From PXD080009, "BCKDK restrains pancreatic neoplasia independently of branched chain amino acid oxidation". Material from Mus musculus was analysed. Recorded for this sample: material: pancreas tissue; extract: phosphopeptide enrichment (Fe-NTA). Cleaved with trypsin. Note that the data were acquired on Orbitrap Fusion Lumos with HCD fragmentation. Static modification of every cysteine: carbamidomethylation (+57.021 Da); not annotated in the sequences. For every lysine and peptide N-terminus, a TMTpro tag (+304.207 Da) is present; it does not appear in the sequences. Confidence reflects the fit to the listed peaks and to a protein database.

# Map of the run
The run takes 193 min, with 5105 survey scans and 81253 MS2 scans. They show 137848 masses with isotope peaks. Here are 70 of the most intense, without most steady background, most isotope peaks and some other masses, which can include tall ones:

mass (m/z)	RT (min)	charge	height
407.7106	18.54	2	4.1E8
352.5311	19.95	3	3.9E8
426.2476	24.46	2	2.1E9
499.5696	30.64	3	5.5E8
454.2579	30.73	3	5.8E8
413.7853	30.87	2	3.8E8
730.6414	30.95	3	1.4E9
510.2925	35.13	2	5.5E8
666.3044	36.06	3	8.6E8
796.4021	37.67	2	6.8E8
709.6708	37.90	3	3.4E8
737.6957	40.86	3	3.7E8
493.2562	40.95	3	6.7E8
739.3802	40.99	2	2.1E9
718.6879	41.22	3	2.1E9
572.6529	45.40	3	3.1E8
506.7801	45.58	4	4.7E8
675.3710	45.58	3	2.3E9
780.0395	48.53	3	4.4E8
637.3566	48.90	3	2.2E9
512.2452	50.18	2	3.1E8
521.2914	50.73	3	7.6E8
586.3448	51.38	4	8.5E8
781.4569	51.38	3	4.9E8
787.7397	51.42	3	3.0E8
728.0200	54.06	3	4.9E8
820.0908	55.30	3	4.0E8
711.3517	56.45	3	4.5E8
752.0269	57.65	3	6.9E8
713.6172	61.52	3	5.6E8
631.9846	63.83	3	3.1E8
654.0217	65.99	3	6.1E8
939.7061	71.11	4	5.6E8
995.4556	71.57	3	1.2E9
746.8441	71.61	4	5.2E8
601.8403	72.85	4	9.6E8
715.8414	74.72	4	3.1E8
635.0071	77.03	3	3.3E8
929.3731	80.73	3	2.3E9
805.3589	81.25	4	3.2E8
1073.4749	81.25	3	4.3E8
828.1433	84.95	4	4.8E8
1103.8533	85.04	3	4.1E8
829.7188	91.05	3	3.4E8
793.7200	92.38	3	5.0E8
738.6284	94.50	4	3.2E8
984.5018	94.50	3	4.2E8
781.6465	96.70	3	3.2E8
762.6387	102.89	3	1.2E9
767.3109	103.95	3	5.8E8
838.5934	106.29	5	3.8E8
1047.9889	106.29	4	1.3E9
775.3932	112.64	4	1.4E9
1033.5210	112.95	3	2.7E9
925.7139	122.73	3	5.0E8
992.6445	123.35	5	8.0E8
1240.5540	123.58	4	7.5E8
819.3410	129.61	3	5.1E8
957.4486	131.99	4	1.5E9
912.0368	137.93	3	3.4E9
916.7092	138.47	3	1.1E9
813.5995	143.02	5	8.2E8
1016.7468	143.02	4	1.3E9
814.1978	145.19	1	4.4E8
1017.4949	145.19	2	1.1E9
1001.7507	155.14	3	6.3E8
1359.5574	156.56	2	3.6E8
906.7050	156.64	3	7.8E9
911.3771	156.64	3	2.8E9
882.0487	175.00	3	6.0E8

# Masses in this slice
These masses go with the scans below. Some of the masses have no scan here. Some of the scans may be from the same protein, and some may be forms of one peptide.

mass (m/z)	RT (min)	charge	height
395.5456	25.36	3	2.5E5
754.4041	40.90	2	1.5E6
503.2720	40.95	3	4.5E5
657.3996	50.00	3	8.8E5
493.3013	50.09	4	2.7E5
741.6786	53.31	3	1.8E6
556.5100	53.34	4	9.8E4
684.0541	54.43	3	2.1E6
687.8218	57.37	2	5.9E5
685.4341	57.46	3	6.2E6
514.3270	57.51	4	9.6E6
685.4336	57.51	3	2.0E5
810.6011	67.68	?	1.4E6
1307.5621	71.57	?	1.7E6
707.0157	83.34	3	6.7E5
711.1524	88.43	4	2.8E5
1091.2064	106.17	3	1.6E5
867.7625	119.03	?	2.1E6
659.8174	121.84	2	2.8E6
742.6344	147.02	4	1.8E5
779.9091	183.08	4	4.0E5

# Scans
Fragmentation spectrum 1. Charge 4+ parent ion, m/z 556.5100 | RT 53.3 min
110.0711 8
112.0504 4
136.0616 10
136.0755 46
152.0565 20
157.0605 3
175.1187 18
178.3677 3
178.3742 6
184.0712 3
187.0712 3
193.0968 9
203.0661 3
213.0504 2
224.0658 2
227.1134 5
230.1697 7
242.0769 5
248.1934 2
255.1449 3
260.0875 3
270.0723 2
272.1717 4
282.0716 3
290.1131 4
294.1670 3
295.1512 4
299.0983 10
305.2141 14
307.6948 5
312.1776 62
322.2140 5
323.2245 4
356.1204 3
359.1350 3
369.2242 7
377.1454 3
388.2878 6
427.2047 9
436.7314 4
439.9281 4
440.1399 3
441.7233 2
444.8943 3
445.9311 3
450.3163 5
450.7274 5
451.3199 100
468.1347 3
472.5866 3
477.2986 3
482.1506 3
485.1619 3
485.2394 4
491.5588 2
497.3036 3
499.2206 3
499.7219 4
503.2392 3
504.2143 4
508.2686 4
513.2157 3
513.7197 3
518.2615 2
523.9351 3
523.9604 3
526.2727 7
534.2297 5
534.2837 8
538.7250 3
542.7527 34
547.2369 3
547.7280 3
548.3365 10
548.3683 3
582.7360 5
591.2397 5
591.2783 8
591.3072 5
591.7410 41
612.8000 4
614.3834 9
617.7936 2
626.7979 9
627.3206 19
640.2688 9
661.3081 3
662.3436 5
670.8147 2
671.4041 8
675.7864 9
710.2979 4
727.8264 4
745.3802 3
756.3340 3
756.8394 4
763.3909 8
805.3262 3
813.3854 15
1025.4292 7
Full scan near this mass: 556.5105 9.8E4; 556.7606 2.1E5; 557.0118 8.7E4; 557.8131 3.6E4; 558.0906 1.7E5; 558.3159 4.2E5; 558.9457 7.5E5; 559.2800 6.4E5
Proposed sequence: GGDGATHS[Phospho]DPASDGYK (prob. 90%) or GGDGAT[Phospho]HSDPASDGYK (prob. 5%)
The fragments leave the site open.
Source protein: Ensconsin (Map7, O88735)
Annotation for the first candidate: 451.3199 -> y1 | 614.3834 -> y2 | 307.6948 -> y2(2+) | 671.4041 -> y3 | 534.2837 -> b3 | 591.3072 -> b4 | 662.3436 -> b5 | 763.3909 -> b6 | 450.7274 -> b7(2+) | 534.2297 -> b8(2+) | 591.7410 -> b9(2+) | 640.2688 -> b10(2+) | 675.7864 -> b11(2+) | 805.3262 -> b14(2+) | 745.3802 -> b6-H2O | 441.7233 -> b7-H2O(2+) | 485.2394 -> b8-H3PO4(2+) | 542.7527 -> b9-H3PO4(2+) | 582.7360 -> b9-H2O(2+) | 591.2783 -> b10-H3PO4(2+) | 626.7979 -> b11-H3PO4(2+) | 710.2979 -> b12-H2O(2+) | 727.8264 -> b13-H3PO4(2+) | 756.3340 -> b14-H3PO4(2+) | 203.0661 -> internal SD | 242.0769 -> internal SDG-H2O | 260.0875 -> internal SDG | 591.2397 -> internal PASDGY | 110.0711 -> immonium H | 136.0755 -> immonium Y | 305.2141 -> cleaved tag | 756.8394 -> b14-H3PO4(2+) isotope

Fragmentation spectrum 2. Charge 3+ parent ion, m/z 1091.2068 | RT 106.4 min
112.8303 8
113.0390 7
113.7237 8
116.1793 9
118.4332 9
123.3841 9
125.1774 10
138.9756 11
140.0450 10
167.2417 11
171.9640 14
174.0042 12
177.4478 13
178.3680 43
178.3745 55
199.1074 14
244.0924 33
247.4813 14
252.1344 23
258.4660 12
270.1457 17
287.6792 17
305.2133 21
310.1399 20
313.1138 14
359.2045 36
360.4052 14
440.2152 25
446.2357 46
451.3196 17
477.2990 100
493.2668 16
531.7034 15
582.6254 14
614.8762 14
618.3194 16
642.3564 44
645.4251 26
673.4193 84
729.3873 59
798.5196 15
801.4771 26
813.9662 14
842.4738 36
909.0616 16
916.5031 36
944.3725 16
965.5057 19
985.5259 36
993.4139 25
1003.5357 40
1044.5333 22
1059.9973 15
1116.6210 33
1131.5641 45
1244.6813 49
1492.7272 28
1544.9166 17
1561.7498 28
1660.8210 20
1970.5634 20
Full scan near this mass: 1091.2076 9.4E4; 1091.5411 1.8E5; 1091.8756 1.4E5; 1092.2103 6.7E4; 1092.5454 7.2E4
Proposed sequence: TAPVQDSLQPTAVS[Phospho]PTYSSDISPVSPSR (prob. 98%)
Source protein: Isoform 2 of Synaptopodin (Synpo, Q8CC35-2) (or a close relative)
Annotation: 359.2045 -> y3 | 446.2357 -> y4 | 642.3564 -> y6 | 729.3873 -> y7 | 842.4738 -> y8 | 1044.5333 -> y10 | 1131.5641 -> y11 | 1492.7272 -> y14 | 477.2990 -> b2 | 673.4193 -> b4 | 801.4771 -> b5 | 916.5031 -> b6 | 1003.5357 -> b7 | 1116.6210 -> b8 | 1244.6813 -> b9 | 1561.7498 -> y15-H3PO4 | 1660.8210 -> y16-H3PO4 | 985.5259 -> b7-H2O | 645.4251 -> a4 | 199.1074 -> internal PT | 244.0924 -> internal QD | 252.1344 -> internal PTA-H2O | 270.1457 -> internal PTA | 440.2152 -> internal PVQD | 305.2133 -> cleaved tag

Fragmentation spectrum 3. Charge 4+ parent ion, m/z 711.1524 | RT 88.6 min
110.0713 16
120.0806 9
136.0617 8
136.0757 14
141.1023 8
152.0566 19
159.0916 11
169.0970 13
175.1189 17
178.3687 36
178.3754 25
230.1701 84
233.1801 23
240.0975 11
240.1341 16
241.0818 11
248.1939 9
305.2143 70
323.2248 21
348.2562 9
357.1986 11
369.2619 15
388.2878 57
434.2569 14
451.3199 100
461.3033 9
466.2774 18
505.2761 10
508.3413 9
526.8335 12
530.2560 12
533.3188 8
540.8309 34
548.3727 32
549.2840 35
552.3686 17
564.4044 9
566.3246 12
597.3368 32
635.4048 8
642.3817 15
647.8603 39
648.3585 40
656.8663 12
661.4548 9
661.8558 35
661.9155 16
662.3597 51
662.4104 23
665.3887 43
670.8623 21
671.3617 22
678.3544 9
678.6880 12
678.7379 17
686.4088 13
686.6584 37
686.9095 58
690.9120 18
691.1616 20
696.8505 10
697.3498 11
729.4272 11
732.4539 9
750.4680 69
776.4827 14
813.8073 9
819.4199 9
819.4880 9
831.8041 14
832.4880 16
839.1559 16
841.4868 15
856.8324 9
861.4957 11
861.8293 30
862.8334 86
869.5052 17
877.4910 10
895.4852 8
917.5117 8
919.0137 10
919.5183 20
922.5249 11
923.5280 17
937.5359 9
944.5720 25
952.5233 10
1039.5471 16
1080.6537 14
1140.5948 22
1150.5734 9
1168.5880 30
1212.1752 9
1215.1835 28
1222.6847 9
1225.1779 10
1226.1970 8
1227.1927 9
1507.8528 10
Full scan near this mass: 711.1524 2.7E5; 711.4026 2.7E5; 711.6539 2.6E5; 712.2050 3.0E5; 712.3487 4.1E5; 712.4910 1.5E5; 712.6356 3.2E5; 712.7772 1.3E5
Proposed sequence: EDVKPWEKS[Phospho]PTTK (prob. 99%)
Source protein: Inhibitor of Bruton tyrosine kinase (Ibtk, Q6ZPR6)
Annotation: 451.3199 -> y1 | 552.3686 -> y2 | 750.4680 -> y4 | 434.2569 -> b1 | 549.2840 -> b2 | 648.3585 -> b3 | 1080.6537 -> b4 | 540.8309 -> b4(2+) | 642.3817 -> b8(3+) | 635.4048 -> y3-H2O | 732.4539 -> y4-H2O | 819.4880 -> y5-H3PO4 | 832.4880 -> y9-H3PO4(2+) | 686.6584 -> p-H3PO4(4+) | 159.0916 -> immonium W | 305.2143 -> cleaved tag | 686.9095 -> p-H3PO4(4+) isotope

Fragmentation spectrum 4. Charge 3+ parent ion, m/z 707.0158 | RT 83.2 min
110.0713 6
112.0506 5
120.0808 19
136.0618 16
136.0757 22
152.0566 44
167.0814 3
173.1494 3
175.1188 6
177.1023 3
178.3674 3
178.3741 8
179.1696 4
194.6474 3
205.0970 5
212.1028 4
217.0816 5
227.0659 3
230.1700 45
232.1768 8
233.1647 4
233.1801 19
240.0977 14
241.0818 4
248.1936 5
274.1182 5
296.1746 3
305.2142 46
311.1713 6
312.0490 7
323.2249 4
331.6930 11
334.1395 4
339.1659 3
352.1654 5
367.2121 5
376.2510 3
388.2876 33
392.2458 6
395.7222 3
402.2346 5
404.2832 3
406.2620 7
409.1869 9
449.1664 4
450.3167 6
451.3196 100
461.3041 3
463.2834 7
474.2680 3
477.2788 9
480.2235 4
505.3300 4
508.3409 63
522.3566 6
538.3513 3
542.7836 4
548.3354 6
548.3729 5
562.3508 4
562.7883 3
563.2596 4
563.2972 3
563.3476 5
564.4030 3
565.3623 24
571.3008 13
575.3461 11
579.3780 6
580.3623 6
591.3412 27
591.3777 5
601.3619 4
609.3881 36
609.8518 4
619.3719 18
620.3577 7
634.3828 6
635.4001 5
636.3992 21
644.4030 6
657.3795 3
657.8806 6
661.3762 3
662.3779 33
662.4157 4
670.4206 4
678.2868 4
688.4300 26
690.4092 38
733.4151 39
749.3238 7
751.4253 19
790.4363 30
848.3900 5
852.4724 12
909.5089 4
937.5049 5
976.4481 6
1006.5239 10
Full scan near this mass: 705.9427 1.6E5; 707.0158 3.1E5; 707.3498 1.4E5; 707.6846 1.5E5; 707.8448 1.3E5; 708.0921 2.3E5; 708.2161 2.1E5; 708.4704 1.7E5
Proposed sequence: TGQAAGFS[Phospho]YTDANK (prob. 90%) or TGQAAGFSY[Phospho]TDANK (prob. 10%)
The fragments leave the site open.
Source protein: Cytochrome c, somatic (Cycs, P62897)
Annotation for the first candidate: 451.3196 -> y1 | 565.3623 -> y2 | 636.3992 -> y3 | 751.4253 -> y4 | 852.4724 -> y5 | 406.2620 -> b1 | 463.2834 -> b2 | 591.3412 -> b3 | 662.3779 -> b4 | 733.4151 -> b5 | 790.4363 -> b6 | 937.5049 -> b7 | 548.3354 -> y2-NH3 | 619.3719 -> y3-NH3 | 367.2121 -> y4-H2O(2+) | 542.7836 -> y7-H3PO4(2+) | 848.3900 -> y13-H2O(2+) | 1006.5239 -> b8-H3PO4 | 563.3476 -> a3 | 634.3828 -> a4 | 909.5089 -> a7 | 120.0808 -> immonium F | 136.0757 -> immonium Y | 305.2142 -> cleaved tag

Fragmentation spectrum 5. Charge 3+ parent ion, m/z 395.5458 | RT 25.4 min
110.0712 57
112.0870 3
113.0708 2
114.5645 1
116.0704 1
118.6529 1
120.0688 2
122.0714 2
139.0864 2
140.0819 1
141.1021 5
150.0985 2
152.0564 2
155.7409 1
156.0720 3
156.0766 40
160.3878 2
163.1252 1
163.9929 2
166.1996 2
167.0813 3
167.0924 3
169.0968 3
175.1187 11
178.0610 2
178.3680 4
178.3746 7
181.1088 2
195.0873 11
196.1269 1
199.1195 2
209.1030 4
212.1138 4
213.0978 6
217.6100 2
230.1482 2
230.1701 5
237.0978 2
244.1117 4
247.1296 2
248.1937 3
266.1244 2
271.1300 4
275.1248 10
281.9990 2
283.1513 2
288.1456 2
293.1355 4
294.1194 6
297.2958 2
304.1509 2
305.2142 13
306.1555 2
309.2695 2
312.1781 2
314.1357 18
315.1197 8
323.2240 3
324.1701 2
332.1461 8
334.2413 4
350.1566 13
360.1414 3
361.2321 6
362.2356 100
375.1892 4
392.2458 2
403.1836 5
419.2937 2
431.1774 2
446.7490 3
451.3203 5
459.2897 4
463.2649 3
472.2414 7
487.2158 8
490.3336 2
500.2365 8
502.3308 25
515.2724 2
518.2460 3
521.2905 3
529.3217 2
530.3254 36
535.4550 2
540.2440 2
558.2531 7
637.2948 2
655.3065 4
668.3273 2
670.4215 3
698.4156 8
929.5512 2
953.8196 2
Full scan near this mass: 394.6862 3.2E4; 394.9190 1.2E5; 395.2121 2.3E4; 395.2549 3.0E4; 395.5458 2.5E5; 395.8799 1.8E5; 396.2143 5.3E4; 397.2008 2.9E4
Proposed sequence: GPAPAHGHH (prob. 99%)
Source protein: ATP synthase F(0) complex subunit j, mitochondrial (Atp5mj, P56379)
Annotation: 156.0766 -> y1 | 293.1355 -> y2 | 350.1566 -> y3 | 487.2158 -> y4 | 244.1117 -> y4(2+) | 558.2531 -> y5 | 655.3065 -> y6 | 362.2356 -> b1 | 459.2897 -> b2 | 530.3254 -> b3 | 698.4156 -> b5 | 446.7490 -> b7(2+) | 275.1248 -> y2-H2O | 332.1461 -> y3-H2O | 334.2413 -> a1 | 502.3308 -> a3 | 670.4215 -> a5 | 141.1021 -> internal PA-CO | 167.0924 -> internal HG-CO | 169.0968 -> internal PA | 181.1088 -> internal AH-CO | 195.0873 -> internal HG | 209.1030 -> internal AH | 266.1244 -> internal AHG | 306.1555 -> internal PAH | 403.1836 -> internal AHGH | 500.2365 -> internal PAHGH | 110.0712 -> immonium H | 305.2142 -> cleaved tag

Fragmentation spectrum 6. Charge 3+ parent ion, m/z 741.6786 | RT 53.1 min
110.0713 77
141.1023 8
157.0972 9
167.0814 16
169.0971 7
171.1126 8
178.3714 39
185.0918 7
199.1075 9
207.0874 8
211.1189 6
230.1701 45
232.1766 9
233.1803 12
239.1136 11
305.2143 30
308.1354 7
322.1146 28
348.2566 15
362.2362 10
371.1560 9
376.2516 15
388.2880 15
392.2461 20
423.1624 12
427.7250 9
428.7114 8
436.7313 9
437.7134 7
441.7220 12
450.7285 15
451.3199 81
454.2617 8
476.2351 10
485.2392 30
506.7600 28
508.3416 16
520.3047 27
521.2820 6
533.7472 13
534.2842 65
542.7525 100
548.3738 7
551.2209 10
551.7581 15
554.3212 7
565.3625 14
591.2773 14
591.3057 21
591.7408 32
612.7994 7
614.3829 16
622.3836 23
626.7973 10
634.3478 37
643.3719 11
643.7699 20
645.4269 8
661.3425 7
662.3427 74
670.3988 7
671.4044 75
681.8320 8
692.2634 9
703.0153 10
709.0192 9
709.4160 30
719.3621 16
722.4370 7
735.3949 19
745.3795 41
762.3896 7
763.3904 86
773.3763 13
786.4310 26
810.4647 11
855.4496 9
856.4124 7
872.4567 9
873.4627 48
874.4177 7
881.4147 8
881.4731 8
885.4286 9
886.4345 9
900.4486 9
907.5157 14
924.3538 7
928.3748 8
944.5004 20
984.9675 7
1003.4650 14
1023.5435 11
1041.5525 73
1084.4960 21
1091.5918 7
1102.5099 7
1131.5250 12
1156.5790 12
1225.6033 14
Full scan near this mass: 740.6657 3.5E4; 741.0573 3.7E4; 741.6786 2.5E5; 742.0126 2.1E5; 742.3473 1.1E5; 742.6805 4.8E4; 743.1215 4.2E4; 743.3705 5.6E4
Same neutral mass as scan 1, in a different charge state and at about the same time. The peaks in common include scan 1's b4, b5, b6, b7(2+), b9(2+), y1, y2 and y3.
Proposed sequence: GGDGATHS[Phospho]DPASDGYK (prob. 99%)
Source protein: Ensconsin (Map7, O88735)
Annotation: 451.3199 -> y1 | 614.3829 -> y2 | 671.4044 -> y3 | 786.4310 -> y4 | 873.4627 -> y5 | 944.5004 -> y6 | 1041.5525 -> y7 | 521.2820 -> y7(2+) | 1156.5790 -> y8 | 362.2362 -> b1 | 534.2842 -> b3 | 591.3057 -> b4 | 662.3427 -> b5 | 763.3904 -> b6 | 900.4486 -> b7 | 450.7285 -> b7(2+) | 591.7408 -> b9(2+) | 855.4496 -> y5-H2O | 1023.5435 -> y7-H2O | 1225.6033 -> y9-H3PO4 | 681.8320 -> y10-H3PO4(2+) | 745.3795 -> b6-H2O | 441.7220 -> b7-H2O(2+) | 485.2392 -> b8-H3PO4(2+) | 1084.4960 -> b9-H3PO4 | 542.7525 -> b9-H3PO4(2+) | 591.2773 -> b10-H3PO4(2+) | 626.7973 -> b11-H3PO4(2+) | 634.3478 -> a5 | 735.3949 -> a6 | 872.4567 -> a7 | 709.0192 -> p-H3PO4(3+) | 141.1023 -> internal PA-CO | 169.0971 -> internal PA | 211.1189 -> internal TH-CO | 239.1136 -> internal TH | 371.1560 -> internal DPAS | 110.0713 -> immonium H | 305.2143 -> cleaved tag

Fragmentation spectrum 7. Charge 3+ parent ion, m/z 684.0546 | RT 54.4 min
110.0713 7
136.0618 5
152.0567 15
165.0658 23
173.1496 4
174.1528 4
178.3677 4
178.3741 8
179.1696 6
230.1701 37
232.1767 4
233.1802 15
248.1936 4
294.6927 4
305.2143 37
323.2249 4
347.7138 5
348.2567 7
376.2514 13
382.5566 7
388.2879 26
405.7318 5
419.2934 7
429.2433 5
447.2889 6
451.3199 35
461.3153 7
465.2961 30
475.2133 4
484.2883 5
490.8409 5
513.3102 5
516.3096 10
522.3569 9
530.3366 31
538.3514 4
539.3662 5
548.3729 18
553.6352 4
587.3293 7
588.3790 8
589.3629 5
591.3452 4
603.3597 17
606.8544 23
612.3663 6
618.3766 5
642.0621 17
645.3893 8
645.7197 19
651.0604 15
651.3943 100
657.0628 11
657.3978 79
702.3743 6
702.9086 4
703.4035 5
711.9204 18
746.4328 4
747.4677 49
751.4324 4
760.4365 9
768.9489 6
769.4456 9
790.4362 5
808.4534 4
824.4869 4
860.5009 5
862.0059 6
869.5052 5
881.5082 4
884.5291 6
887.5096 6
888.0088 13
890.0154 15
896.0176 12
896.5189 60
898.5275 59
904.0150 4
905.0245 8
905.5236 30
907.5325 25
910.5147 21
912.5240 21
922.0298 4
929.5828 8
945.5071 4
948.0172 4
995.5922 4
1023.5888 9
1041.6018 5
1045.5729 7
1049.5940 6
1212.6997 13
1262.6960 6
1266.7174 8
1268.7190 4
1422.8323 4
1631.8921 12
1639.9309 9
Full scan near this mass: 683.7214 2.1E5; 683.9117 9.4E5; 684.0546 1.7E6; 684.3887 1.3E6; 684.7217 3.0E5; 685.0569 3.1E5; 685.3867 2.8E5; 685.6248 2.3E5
Proposed sequence: AAS[Phospho]GEAKPQAK (prob. 90%)
Source protein: Histone H1.2 (H1-2, P15864)
Annotation: 451.3199 -> y1 | 522.3569 -> y2 | 747.4677 -> y4 | 376.2514 -> b1 | 447.2889 -> b2 | 516.3096 -> b3-H3PO4 | 702.3743 -> b5-H3PO4 | 603.3597 -> b7-H3PO4(2+) | 751.4324 -> b10-H3PO4(2+) | 348.2567 -> a1 | 419.2934 -> a2 | 651.3943 -> p-H3PO4(3+) | 305.2143 -> cleaved tag

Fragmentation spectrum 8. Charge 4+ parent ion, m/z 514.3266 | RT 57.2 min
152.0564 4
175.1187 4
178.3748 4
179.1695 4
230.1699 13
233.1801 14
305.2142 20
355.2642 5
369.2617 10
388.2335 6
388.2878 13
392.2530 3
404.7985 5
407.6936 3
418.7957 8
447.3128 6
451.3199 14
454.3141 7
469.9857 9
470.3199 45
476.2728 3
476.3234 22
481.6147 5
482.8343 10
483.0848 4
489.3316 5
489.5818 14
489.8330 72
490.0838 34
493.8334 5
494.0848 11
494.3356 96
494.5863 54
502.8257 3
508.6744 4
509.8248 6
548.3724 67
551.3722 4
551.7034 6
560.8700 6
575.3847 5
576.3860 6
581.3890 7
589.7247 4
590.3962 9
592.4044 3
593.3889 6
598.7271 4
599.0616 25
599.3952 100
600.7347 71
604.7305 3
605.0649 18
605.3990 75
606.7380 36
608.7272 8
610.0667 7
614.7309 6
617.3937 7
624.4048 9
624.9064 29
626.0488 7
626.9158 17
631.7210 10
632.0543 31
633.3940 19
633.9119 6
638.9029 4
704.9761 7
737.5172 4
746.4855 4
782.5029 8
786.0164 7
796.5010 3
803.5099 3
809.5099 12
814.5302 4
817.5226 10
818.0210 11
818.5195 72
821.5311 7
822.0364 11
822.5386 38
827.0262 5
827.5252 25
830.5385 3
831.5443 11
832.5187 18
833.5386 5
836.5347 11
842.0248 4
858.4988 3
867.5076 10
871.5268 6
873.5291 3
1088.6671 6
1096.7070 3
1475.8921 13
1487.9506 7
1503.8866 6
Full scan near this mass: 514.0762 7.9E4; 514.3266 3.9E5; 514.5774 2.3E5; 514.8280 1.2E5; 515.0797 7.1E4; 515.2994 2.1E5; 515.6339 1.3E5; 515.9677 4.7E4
Proposed sequence: KVAKS[Phospho]PK (prob. 90%)
Source protein: Histone H1.2 (H1-2, P15864) (or a close relative)
Annotation: 451.3199 -> y1 | 548.3724 -> y2 | 737.5172 -> b1 | 369.2617 -> b1(2+) | 418.7957 -> b2(2+) | 454.3141 -> b3(2+) | 447.3128 -> b4(3+) | 617.3937 -> y3-H3PO4 | 560.8700 -> y5-H3PO4(2+) | 704.9761 -> b5-H3PO4(2+) | 489.8330 -> p-H3PO4(4+) | 509.8248 -> p-H2O(4+) | 305.2142 -> cleaved tag | 490.0838 -> p-H3PO4(4+) isotope

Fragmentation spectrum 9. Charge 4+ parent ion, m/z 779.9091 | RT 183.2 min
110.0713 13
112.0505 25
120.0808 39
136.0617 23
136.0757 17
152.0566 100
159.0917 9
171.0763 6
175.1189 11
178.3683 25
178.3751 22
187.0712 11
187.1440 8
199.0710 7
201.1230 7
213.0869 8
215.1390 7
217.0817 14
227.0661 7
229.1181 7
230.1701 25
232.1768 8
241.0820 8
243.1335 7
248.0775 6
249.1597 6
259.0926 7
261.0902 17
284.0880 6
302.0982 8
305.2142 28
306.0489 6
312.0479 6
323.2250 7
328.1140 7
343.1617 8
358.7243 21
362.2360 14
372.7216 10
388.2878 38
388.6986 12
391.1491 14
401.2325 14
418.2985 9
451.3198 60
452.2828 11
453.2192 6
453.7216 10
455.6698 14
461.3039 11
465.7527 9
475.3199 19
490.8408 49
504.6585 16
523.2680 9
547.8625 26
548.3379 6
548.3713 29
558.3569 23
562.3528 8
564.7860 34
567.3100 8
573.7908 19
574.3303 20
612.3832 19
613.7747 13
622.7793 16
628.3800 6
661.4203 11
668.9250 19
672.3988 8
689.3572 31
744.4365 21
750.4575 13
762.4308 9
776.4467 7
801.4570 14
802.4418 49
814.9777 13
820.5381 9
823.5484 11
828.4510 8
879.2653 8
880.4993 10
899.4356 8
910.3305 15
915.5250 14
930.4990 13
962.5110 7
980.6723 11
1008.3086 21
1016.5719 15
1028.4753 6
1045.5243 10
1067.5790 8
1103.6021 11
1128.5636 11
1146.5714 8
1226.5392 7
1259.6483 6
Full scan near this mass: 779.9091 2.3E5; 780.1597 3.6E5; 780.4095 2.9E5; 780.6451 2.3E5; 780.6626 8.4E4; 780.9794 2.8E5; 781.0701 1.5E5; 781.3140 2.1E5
Proposed sequence: GIT[Phospho]WGEDTLMEYLENPKK (prob. 99%)
Source protein: Cytochrome c, somatic (Cycs, P62897)
Annotation: 451.3198 -> y1 | 980.6723 -> y3 | 490.8408 -> y3(2+) | 547.8625 -> y4(2+) | 612.3832 -> y5(2+) | 668.9250 -> y6(2+) | 750.4575 -> y7(2+) | 814.9777 -> y8(2+) | 880.4993 -> y9(2+) | 362.2360 -> b1 | 475.3199 -> b2 | 899.4356 -> b5 | 1028.4753 -> b6 | 558.3569 -> b3-H3PO4 | 744.4365 -> b4-H3PO4 | 801.4570 -> b5-H3PO4 | 930.4990 -> b6-H3PO4 | 1045.5243 -> b7-H3PO4 | 1146.5714 -> b8-H3PO4 | 1226.5392 -> b8-H2O | 1259.6483 -> b9-H3PO4 | 284.0880 -> internal GED-H2O | 302.0982 -> internal GED | 136.0757 -> immonium Y | 159.0917 -> immonium W | 305.2142 -> cleaved tag

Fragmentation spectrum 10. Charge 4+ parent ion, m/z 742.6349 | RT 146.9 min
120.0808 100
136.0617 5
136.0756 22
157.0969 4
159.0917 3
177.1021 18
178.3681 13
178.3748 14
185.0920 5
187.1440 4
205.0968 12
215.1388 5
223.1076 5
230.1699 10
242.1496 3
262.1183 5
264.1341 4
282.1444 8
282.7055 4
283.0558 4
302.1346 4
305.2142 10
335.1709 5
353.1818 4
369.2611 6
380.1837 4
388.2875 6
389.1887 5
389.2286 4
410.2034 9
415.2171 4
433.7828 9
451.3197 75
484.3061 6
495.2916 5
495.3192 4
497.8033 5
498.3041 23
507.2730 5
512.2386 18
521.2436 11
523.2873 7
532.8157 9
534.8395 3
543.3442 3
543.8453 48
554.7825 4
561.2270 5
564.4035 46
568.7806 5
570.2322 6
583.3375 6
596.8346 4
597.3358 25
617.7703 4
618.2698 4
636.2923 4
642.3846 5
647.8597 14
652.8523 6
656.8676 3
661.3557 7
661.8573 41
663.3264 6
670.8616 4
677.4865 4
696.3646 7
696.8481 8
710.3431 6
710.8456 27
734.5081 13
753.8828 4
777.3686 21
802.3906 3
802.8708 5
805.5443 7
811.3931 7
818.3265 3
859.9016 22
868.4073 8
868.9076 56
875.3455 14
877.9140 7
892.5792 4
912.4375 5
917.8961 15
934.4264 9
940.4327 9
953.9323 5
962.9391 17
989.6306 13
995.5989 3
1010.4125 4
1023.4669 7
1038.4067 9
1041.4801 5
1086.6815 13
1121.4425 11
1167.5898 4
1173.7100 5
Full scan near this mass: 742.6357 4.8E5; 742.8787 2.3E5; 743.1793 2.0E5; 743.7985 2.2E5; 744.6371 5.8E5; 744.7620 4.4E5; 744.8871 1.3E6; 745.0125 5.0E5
Proposed sequence: SDS[Phospho]SGGYTLSDVIQSPPSAGLLK (prob. 55%) or SDSS[Phospho]GGYTLSDVIQSPPSAGLLK (prob. 45%)
The fragments leave the site open.
Source protein: Inhibitor of Bruton tyrosine kinase (Ibtk, Q6ZPR6)
Annotation for the first candidate: 451.3197 -> y1 | 564.4035 -> y2 | 282.7055 -> y2(2+) | 677.4865 -> y3 | 734.5081 -> y4 | 805.5443 -> y5 | 892.5792 -> y6 | 989.6306 -> y7 | 495.3192 -> y7(2+) | 1086.6815 -> y8 | 543.8453 -> y8(2+) | 1173.7100 -> y9 | 507.2730 -> b2 | 818.3265 -> b5 | 875.3455 -> b6 | 1038.4067 -> b7 | 534.8395 -> y8-H2O(2+) | 642.3846 -> y10-H2O(2+) | 663.3264 -> b4-H3PO4 | 777.3686 -> b6-H3PO4 | 940.4327 -> b7-H3PO4 | 1041.4801 -> b8-H3PO4 | 1121.4425 -> b8-H2O | 1010.4125 -> a7 | 242.1496 -> internal AGL | 264.1341 -> internal SPP-H2O | 282.1444 -> internal SPP | 302.1346 -> internal SDV | 353.1818 -> internal PPSA | 410.2034 -> internal QSPP | 415.2171 -> internal LSDV | 523.2873 -> internal PPSAGL | 136.0756 -> immonium Y | 305.2142 -> cleaved tag

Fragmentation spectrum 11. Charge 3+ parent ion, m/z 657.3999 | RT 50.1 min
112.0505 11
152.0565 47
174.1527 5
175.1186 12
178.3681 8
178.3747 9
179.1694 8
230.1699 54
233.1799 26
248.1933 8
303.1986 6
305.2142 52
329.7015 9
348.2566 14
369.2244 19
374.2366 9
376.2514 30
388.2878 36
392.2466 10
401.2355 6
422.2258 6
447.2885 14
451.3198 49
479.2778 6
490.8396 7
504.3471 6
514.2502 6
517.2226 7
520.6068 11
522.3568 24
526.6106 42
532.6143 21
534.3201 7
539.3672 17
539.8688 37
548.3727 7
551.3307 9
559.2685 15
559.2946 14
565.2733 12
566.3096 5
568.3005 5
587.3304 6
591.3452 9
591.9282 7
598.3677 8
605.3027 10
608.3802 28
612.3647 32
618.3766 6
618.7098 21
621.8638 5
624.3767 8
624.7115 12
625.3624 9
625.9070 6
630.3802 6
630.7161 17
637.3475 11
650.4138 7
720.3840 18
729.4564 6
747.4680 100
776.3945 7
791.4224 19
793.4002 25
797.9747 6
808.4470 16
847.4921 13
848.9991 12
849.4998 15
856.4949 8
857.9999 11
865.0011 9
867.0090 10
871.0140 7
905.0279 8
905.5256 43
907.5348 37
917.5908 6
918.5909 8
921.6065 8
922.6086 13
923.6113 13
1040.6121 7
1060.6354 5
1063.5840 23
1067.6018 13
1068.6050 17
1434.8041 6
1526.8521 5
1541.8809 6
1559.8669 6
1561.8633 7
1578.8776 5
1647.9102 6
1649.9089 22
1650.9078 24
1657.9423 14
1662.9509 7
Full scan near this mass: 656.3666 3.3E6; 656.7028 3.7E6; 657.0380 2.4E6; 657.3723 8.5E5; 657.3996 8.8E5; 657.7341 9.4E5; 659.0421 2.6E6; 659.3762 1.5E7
Compared with scan 7, this peptide measures about 79.96 Da lighter. The peaks in common include scan 7's b1, b2, y1, y2 and y4.
Proposed sequence: AASGEAKPQAK (prob. 99%)
Source protein: Histone H1.2 (H1-2, P15864)
Annotation: 451.3198 -> y1 | 522.3568 -> y2 | 650.4138 -> y3 | 747.4680 -> y4 | 374.2366 -> y4(2+) | 625.9070 -> y6(2+) | 797.9747 -> y10(2+) | 376.2514 -> b1 | 447.2885 -> b2 | 534.3201 -> b3 | 591.3452 -> b4 | 720.3840 -> b5 | 791.4224 -> b6 | 612.3647 -> b7(2+) | 504.3471 -> y2-H2O | 729.4564 -> y4-H2O | 348.2566 -> a1 | 305.2142 -> cleaved tag

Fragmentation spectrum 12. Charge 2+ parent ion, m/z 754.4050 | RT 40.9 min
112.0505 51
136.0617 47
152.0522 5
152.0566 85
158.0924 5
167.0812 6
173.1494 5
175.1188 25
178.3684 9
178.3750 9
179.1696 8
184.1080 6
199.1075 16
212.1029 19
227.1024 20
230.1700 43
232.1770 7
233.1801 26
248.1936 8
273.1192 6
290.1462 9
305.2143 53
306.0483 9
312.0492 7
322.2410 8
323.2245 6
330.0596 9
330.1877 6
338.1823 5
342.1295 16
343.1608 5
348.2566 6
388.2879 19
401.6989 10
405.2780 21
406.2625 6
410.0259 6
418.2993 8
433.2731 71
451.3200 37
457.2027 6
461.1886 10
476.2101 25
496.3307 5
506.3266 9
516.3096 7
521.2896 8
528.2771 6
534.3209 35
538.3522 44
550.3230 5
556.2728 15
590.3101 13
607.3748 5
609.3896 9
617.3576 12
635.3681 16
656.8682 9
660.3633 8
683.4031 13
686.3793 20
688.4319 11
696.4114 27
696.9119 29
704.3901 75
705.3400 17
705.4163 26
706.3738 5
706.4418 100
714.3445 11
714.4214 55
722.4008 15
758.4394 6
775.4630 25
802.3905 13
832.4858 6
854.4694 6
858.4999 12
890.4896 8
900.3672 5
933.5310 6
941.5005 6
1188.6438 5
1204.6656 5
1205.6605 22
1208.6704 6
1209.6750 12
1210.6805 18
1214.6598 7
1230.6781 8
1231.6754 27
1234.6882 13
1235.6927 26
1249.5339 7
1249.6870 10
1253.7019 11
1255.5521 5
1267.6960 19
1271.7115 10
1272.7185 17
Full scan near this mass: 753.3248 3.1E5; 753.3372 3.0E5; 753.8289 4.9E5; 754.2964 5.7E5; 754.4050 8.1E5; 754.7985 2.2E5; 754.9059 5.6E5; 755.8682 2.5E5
Proposed sequence: QTTS[Phospho]PASK (prob. 99%)
Source protein: Nucleolar transcription factor 1 (Ubtf, P25976)
Annotation: 451.3200 -> y1 | 538.3522 -> y2 | 609.3896 -> y3 | 706.4418 -> y4 | 433.2731 -> b1 | 534.3209 -> b2 | 635.3681 -> b3 | 688.4319 -> y4-H2O | 775.4630 -> y5-H3PO4 | 516.3096 -> b2-H2O | 617.3576 -> b3-H2O | 704.3901 -> b4-H3PO4 | 405.2780 -> a1 | 506.3266 -> a2 | 607.3748 -> a3 | 705.4163 -> p-H3PO4(2+) | 305.2143 -> cleaved tag

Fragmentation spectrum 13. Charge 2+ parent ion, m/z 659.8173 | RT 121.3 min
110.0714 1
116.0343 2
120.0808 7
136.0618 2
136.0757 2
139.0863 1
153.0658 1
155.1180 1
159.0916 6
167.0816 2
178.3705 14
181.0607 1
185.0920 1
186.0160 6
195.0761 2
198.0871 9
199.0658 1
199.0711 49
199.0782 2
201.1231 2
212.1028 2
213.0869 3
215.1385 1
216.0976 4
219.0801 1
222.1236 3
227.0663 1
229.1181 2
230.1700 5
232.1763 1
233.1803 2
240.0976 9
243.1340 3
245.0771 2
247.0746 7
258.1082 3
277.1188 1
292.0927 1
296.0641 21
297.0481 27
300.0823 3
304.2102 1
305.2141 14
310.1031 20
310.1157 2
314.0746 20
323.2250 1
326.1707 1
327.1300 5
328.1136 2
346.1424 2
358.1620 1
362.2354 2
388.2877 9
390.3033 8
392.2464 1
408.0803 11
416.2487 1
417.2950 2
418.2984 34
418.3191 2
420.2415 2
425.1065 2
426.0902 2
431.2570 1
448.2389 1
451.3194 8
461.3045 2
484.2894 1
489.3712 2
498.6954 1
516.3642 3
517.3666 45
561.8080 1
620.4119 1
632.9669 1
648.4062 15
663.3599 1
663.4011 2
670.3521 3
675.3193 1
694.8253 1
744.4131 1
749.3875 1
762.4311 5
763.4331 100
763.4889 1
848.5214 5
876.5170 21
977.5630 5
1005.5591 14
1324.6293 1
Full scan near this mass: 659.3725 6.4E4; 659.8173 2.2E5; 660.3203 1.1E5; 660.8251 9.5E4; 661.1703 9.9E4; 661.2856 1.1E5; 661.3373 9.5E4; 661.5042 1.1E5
Proposed sequence: LVMDLEQS[Phospho] (prob. 99%)
Source protein: Apoptosis-associated speck-like protein containing a CARD (Pycard, Q9EPB4)
Annotation: 186.0160 -> y1 | 314.0746 -> y2 | 418.2984 -> b1 | 517.3666 -> b2 | 648.4062 -> b3 | 763.4331 -> b4 | 876.5170 -> b5 | 1005.5591 -> b6 | 216.0976 -> y2-H3PO4 | 296.0641 -> y2-H2O | 297.0481 -> y2-NH3 | 425.1065 -> y3-H2O | 426.0902 -> y3-NH3 | 390.3033 -> a1 | 489.3712 -> a2 | 620.4119 -> a3 | 848.5214 -> a5 | 977.5630 -> a6 | 201.1231 -> internal DL-CO | 215.1385 -> internal LE-CO | 219.0801 -> internal MD-CO | 229.1181 -> internal DL | 240.0976 -> internal EQ-H2O | 243.1340 -> internal LE | 247.0746 -> internal MD | 258.1082 -> internal EQ | 346.1424 -> internal VMD | 358.1620 -> internal DLE | 305.2141 -> cleaved tag

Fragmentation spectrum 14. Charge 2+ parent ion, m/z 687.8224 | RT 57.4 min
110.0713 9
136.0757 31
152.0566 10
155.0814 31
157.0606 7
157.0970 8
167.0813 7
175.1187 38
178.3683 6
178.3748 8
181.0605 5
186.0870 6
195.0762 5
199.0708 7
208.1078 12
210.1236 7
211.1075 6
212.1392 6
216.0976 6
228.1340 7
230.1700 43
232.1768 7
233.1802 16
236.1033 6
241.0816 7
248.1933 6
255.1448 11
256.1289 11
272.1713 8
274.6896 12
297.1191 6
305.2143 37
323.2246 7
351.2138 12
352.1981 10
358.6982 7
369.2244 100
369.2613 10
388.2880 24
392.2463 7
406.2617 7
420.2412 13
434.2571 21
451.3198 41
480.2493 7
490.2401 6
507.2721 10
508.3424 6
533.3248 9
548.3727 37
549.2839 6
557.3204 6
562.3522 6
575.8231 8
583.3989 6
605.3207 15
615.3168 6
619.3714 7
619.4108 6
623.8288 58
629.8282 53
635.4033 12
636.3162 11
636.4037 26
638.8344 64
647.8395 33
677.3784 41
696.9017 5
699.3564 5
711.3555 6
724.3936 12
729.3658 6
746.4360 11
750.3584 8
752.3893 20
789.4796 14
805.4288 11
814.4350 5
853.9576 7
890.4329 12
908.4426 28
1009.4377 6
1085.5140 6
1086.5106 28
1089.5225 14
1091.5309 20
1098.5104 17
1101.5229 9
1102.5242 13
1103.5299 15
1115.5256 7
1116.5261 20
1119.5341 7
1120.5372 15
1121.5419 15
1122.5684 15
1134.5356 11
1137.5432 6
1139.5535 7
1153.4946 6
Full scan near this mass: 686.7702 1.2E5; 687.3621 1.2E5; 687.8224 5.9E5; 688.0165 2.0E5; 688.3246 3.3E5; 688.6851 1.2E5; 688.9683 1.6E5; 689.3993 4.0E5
Proposed sequence: ENGFSS[Phospho]PPR (prob. 90%) or ENGFS[Phospho]SPPR (prob. 5%)
The fragments leave the site open.
Source protein: DNA topoisomerase 1 (Top1, Q04750)
Annotation for the first candidate: 175.1187 -> y1 | 272.1713 -> y2 | 369.2244 -> y3 | 434.2571 -> b1 | 605.3207 -> b3 | 752.3893 -> b4 | 255.1448 -> y2-NH3 | 351.2138 -> y3-H2O | 352.1981 -> y3-NH3 | 729.3658 -> y7-H3PO4 | 908.4426 -> b6-H3PO4 | 406.2617 -> a1 | 724.3936 -> a4 | 638.8344 -> p-H3PO4(2+) | 305.2143 -> cleaved tag

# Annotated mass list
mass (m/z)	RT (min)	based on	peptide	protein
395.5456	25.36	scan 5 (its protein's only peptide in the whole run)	GPAPAHGHH	Atp5mj (rests on one peptide)
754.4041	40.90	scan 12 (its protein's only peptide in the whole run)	QTTS[Phospho]PASK	Ubtf (rests on one peptide)
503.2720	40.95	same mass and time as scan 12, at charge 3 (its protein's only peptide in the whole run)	QTTS[Phospho]PASK	Ubtf (rests on one peptide)
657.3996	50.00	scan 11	AASGEAKPQAK	H1-2
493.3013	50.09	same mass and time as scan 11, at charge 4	AASGEAKPQAK	H1-2
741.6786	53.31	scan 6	GGDGATHS[Phospho]DPASDGYK	Map7
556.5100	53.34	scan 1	GGDGATHS[Phospho]DPASDGYK (site uncertain)	Map7
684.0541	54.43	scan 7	AAS[Phospho]GEAKPQAK	H1-2
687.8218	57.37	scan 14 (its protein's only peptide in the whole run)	ENGFSS[Phospho]PPR (site uncertain)	Top1 (rests on one peptide)
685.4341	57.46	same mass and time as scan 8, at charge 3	KVAKS[Phospho]PK	H1-2 (or a close relative)
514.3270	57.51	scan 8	KVAKS[Phospho]PK	H1-2 (or a close relative)
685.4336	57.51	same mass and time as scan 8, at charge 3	KVAKS[Phospho]PK	H1-2 (or a close relative)
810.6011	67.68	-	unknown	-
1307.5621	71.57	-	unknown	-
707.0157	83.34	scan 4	TGQAAGFS[Phospho]YTDANK (site uncertain)	Cycs
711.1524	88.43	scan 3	EDVKPWEKS[Phospho]PTTK	Ibtk
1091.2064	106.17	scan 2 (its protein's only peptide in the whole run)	TAPVQDSLQPTAVS[Phospho]PTYSSDISPVSPSR	Synpo (or a close relative) (rests on one peptide)
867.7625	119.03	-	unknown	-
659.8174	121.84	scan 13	LVMDLEQS[Phospho]	Pycard
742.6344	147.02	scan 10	SDS[Phospho]SGGYTLSDVIQSPPSAGLLK (site uncertain)	Ibtk
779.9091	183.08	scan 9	GIT[Phospho]WGEDTLMEYLENPKK	Cycs

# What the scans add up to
- Scans 3 and 10: 2 peptides of Inhibitor of Bruton tyrosine kinase (Ibtk, Q6ZPR6). These scans cover residues 991-1013 and 1076-1088 of its 1352 residues.
- Scans 4 and 9: 2 peptides of Cytochrome c, somatic (Cycs, P62897). These scans cover residues 41-54 and 57-74 of its 105 residues.
- Scans 7, 8 and 11: 2 peptides of Histone H1.2 (H1-2, P15864). These scans cover residues 111-121 and 169-175 of its 212 residues. 1 of the peptides could also come from a close relative.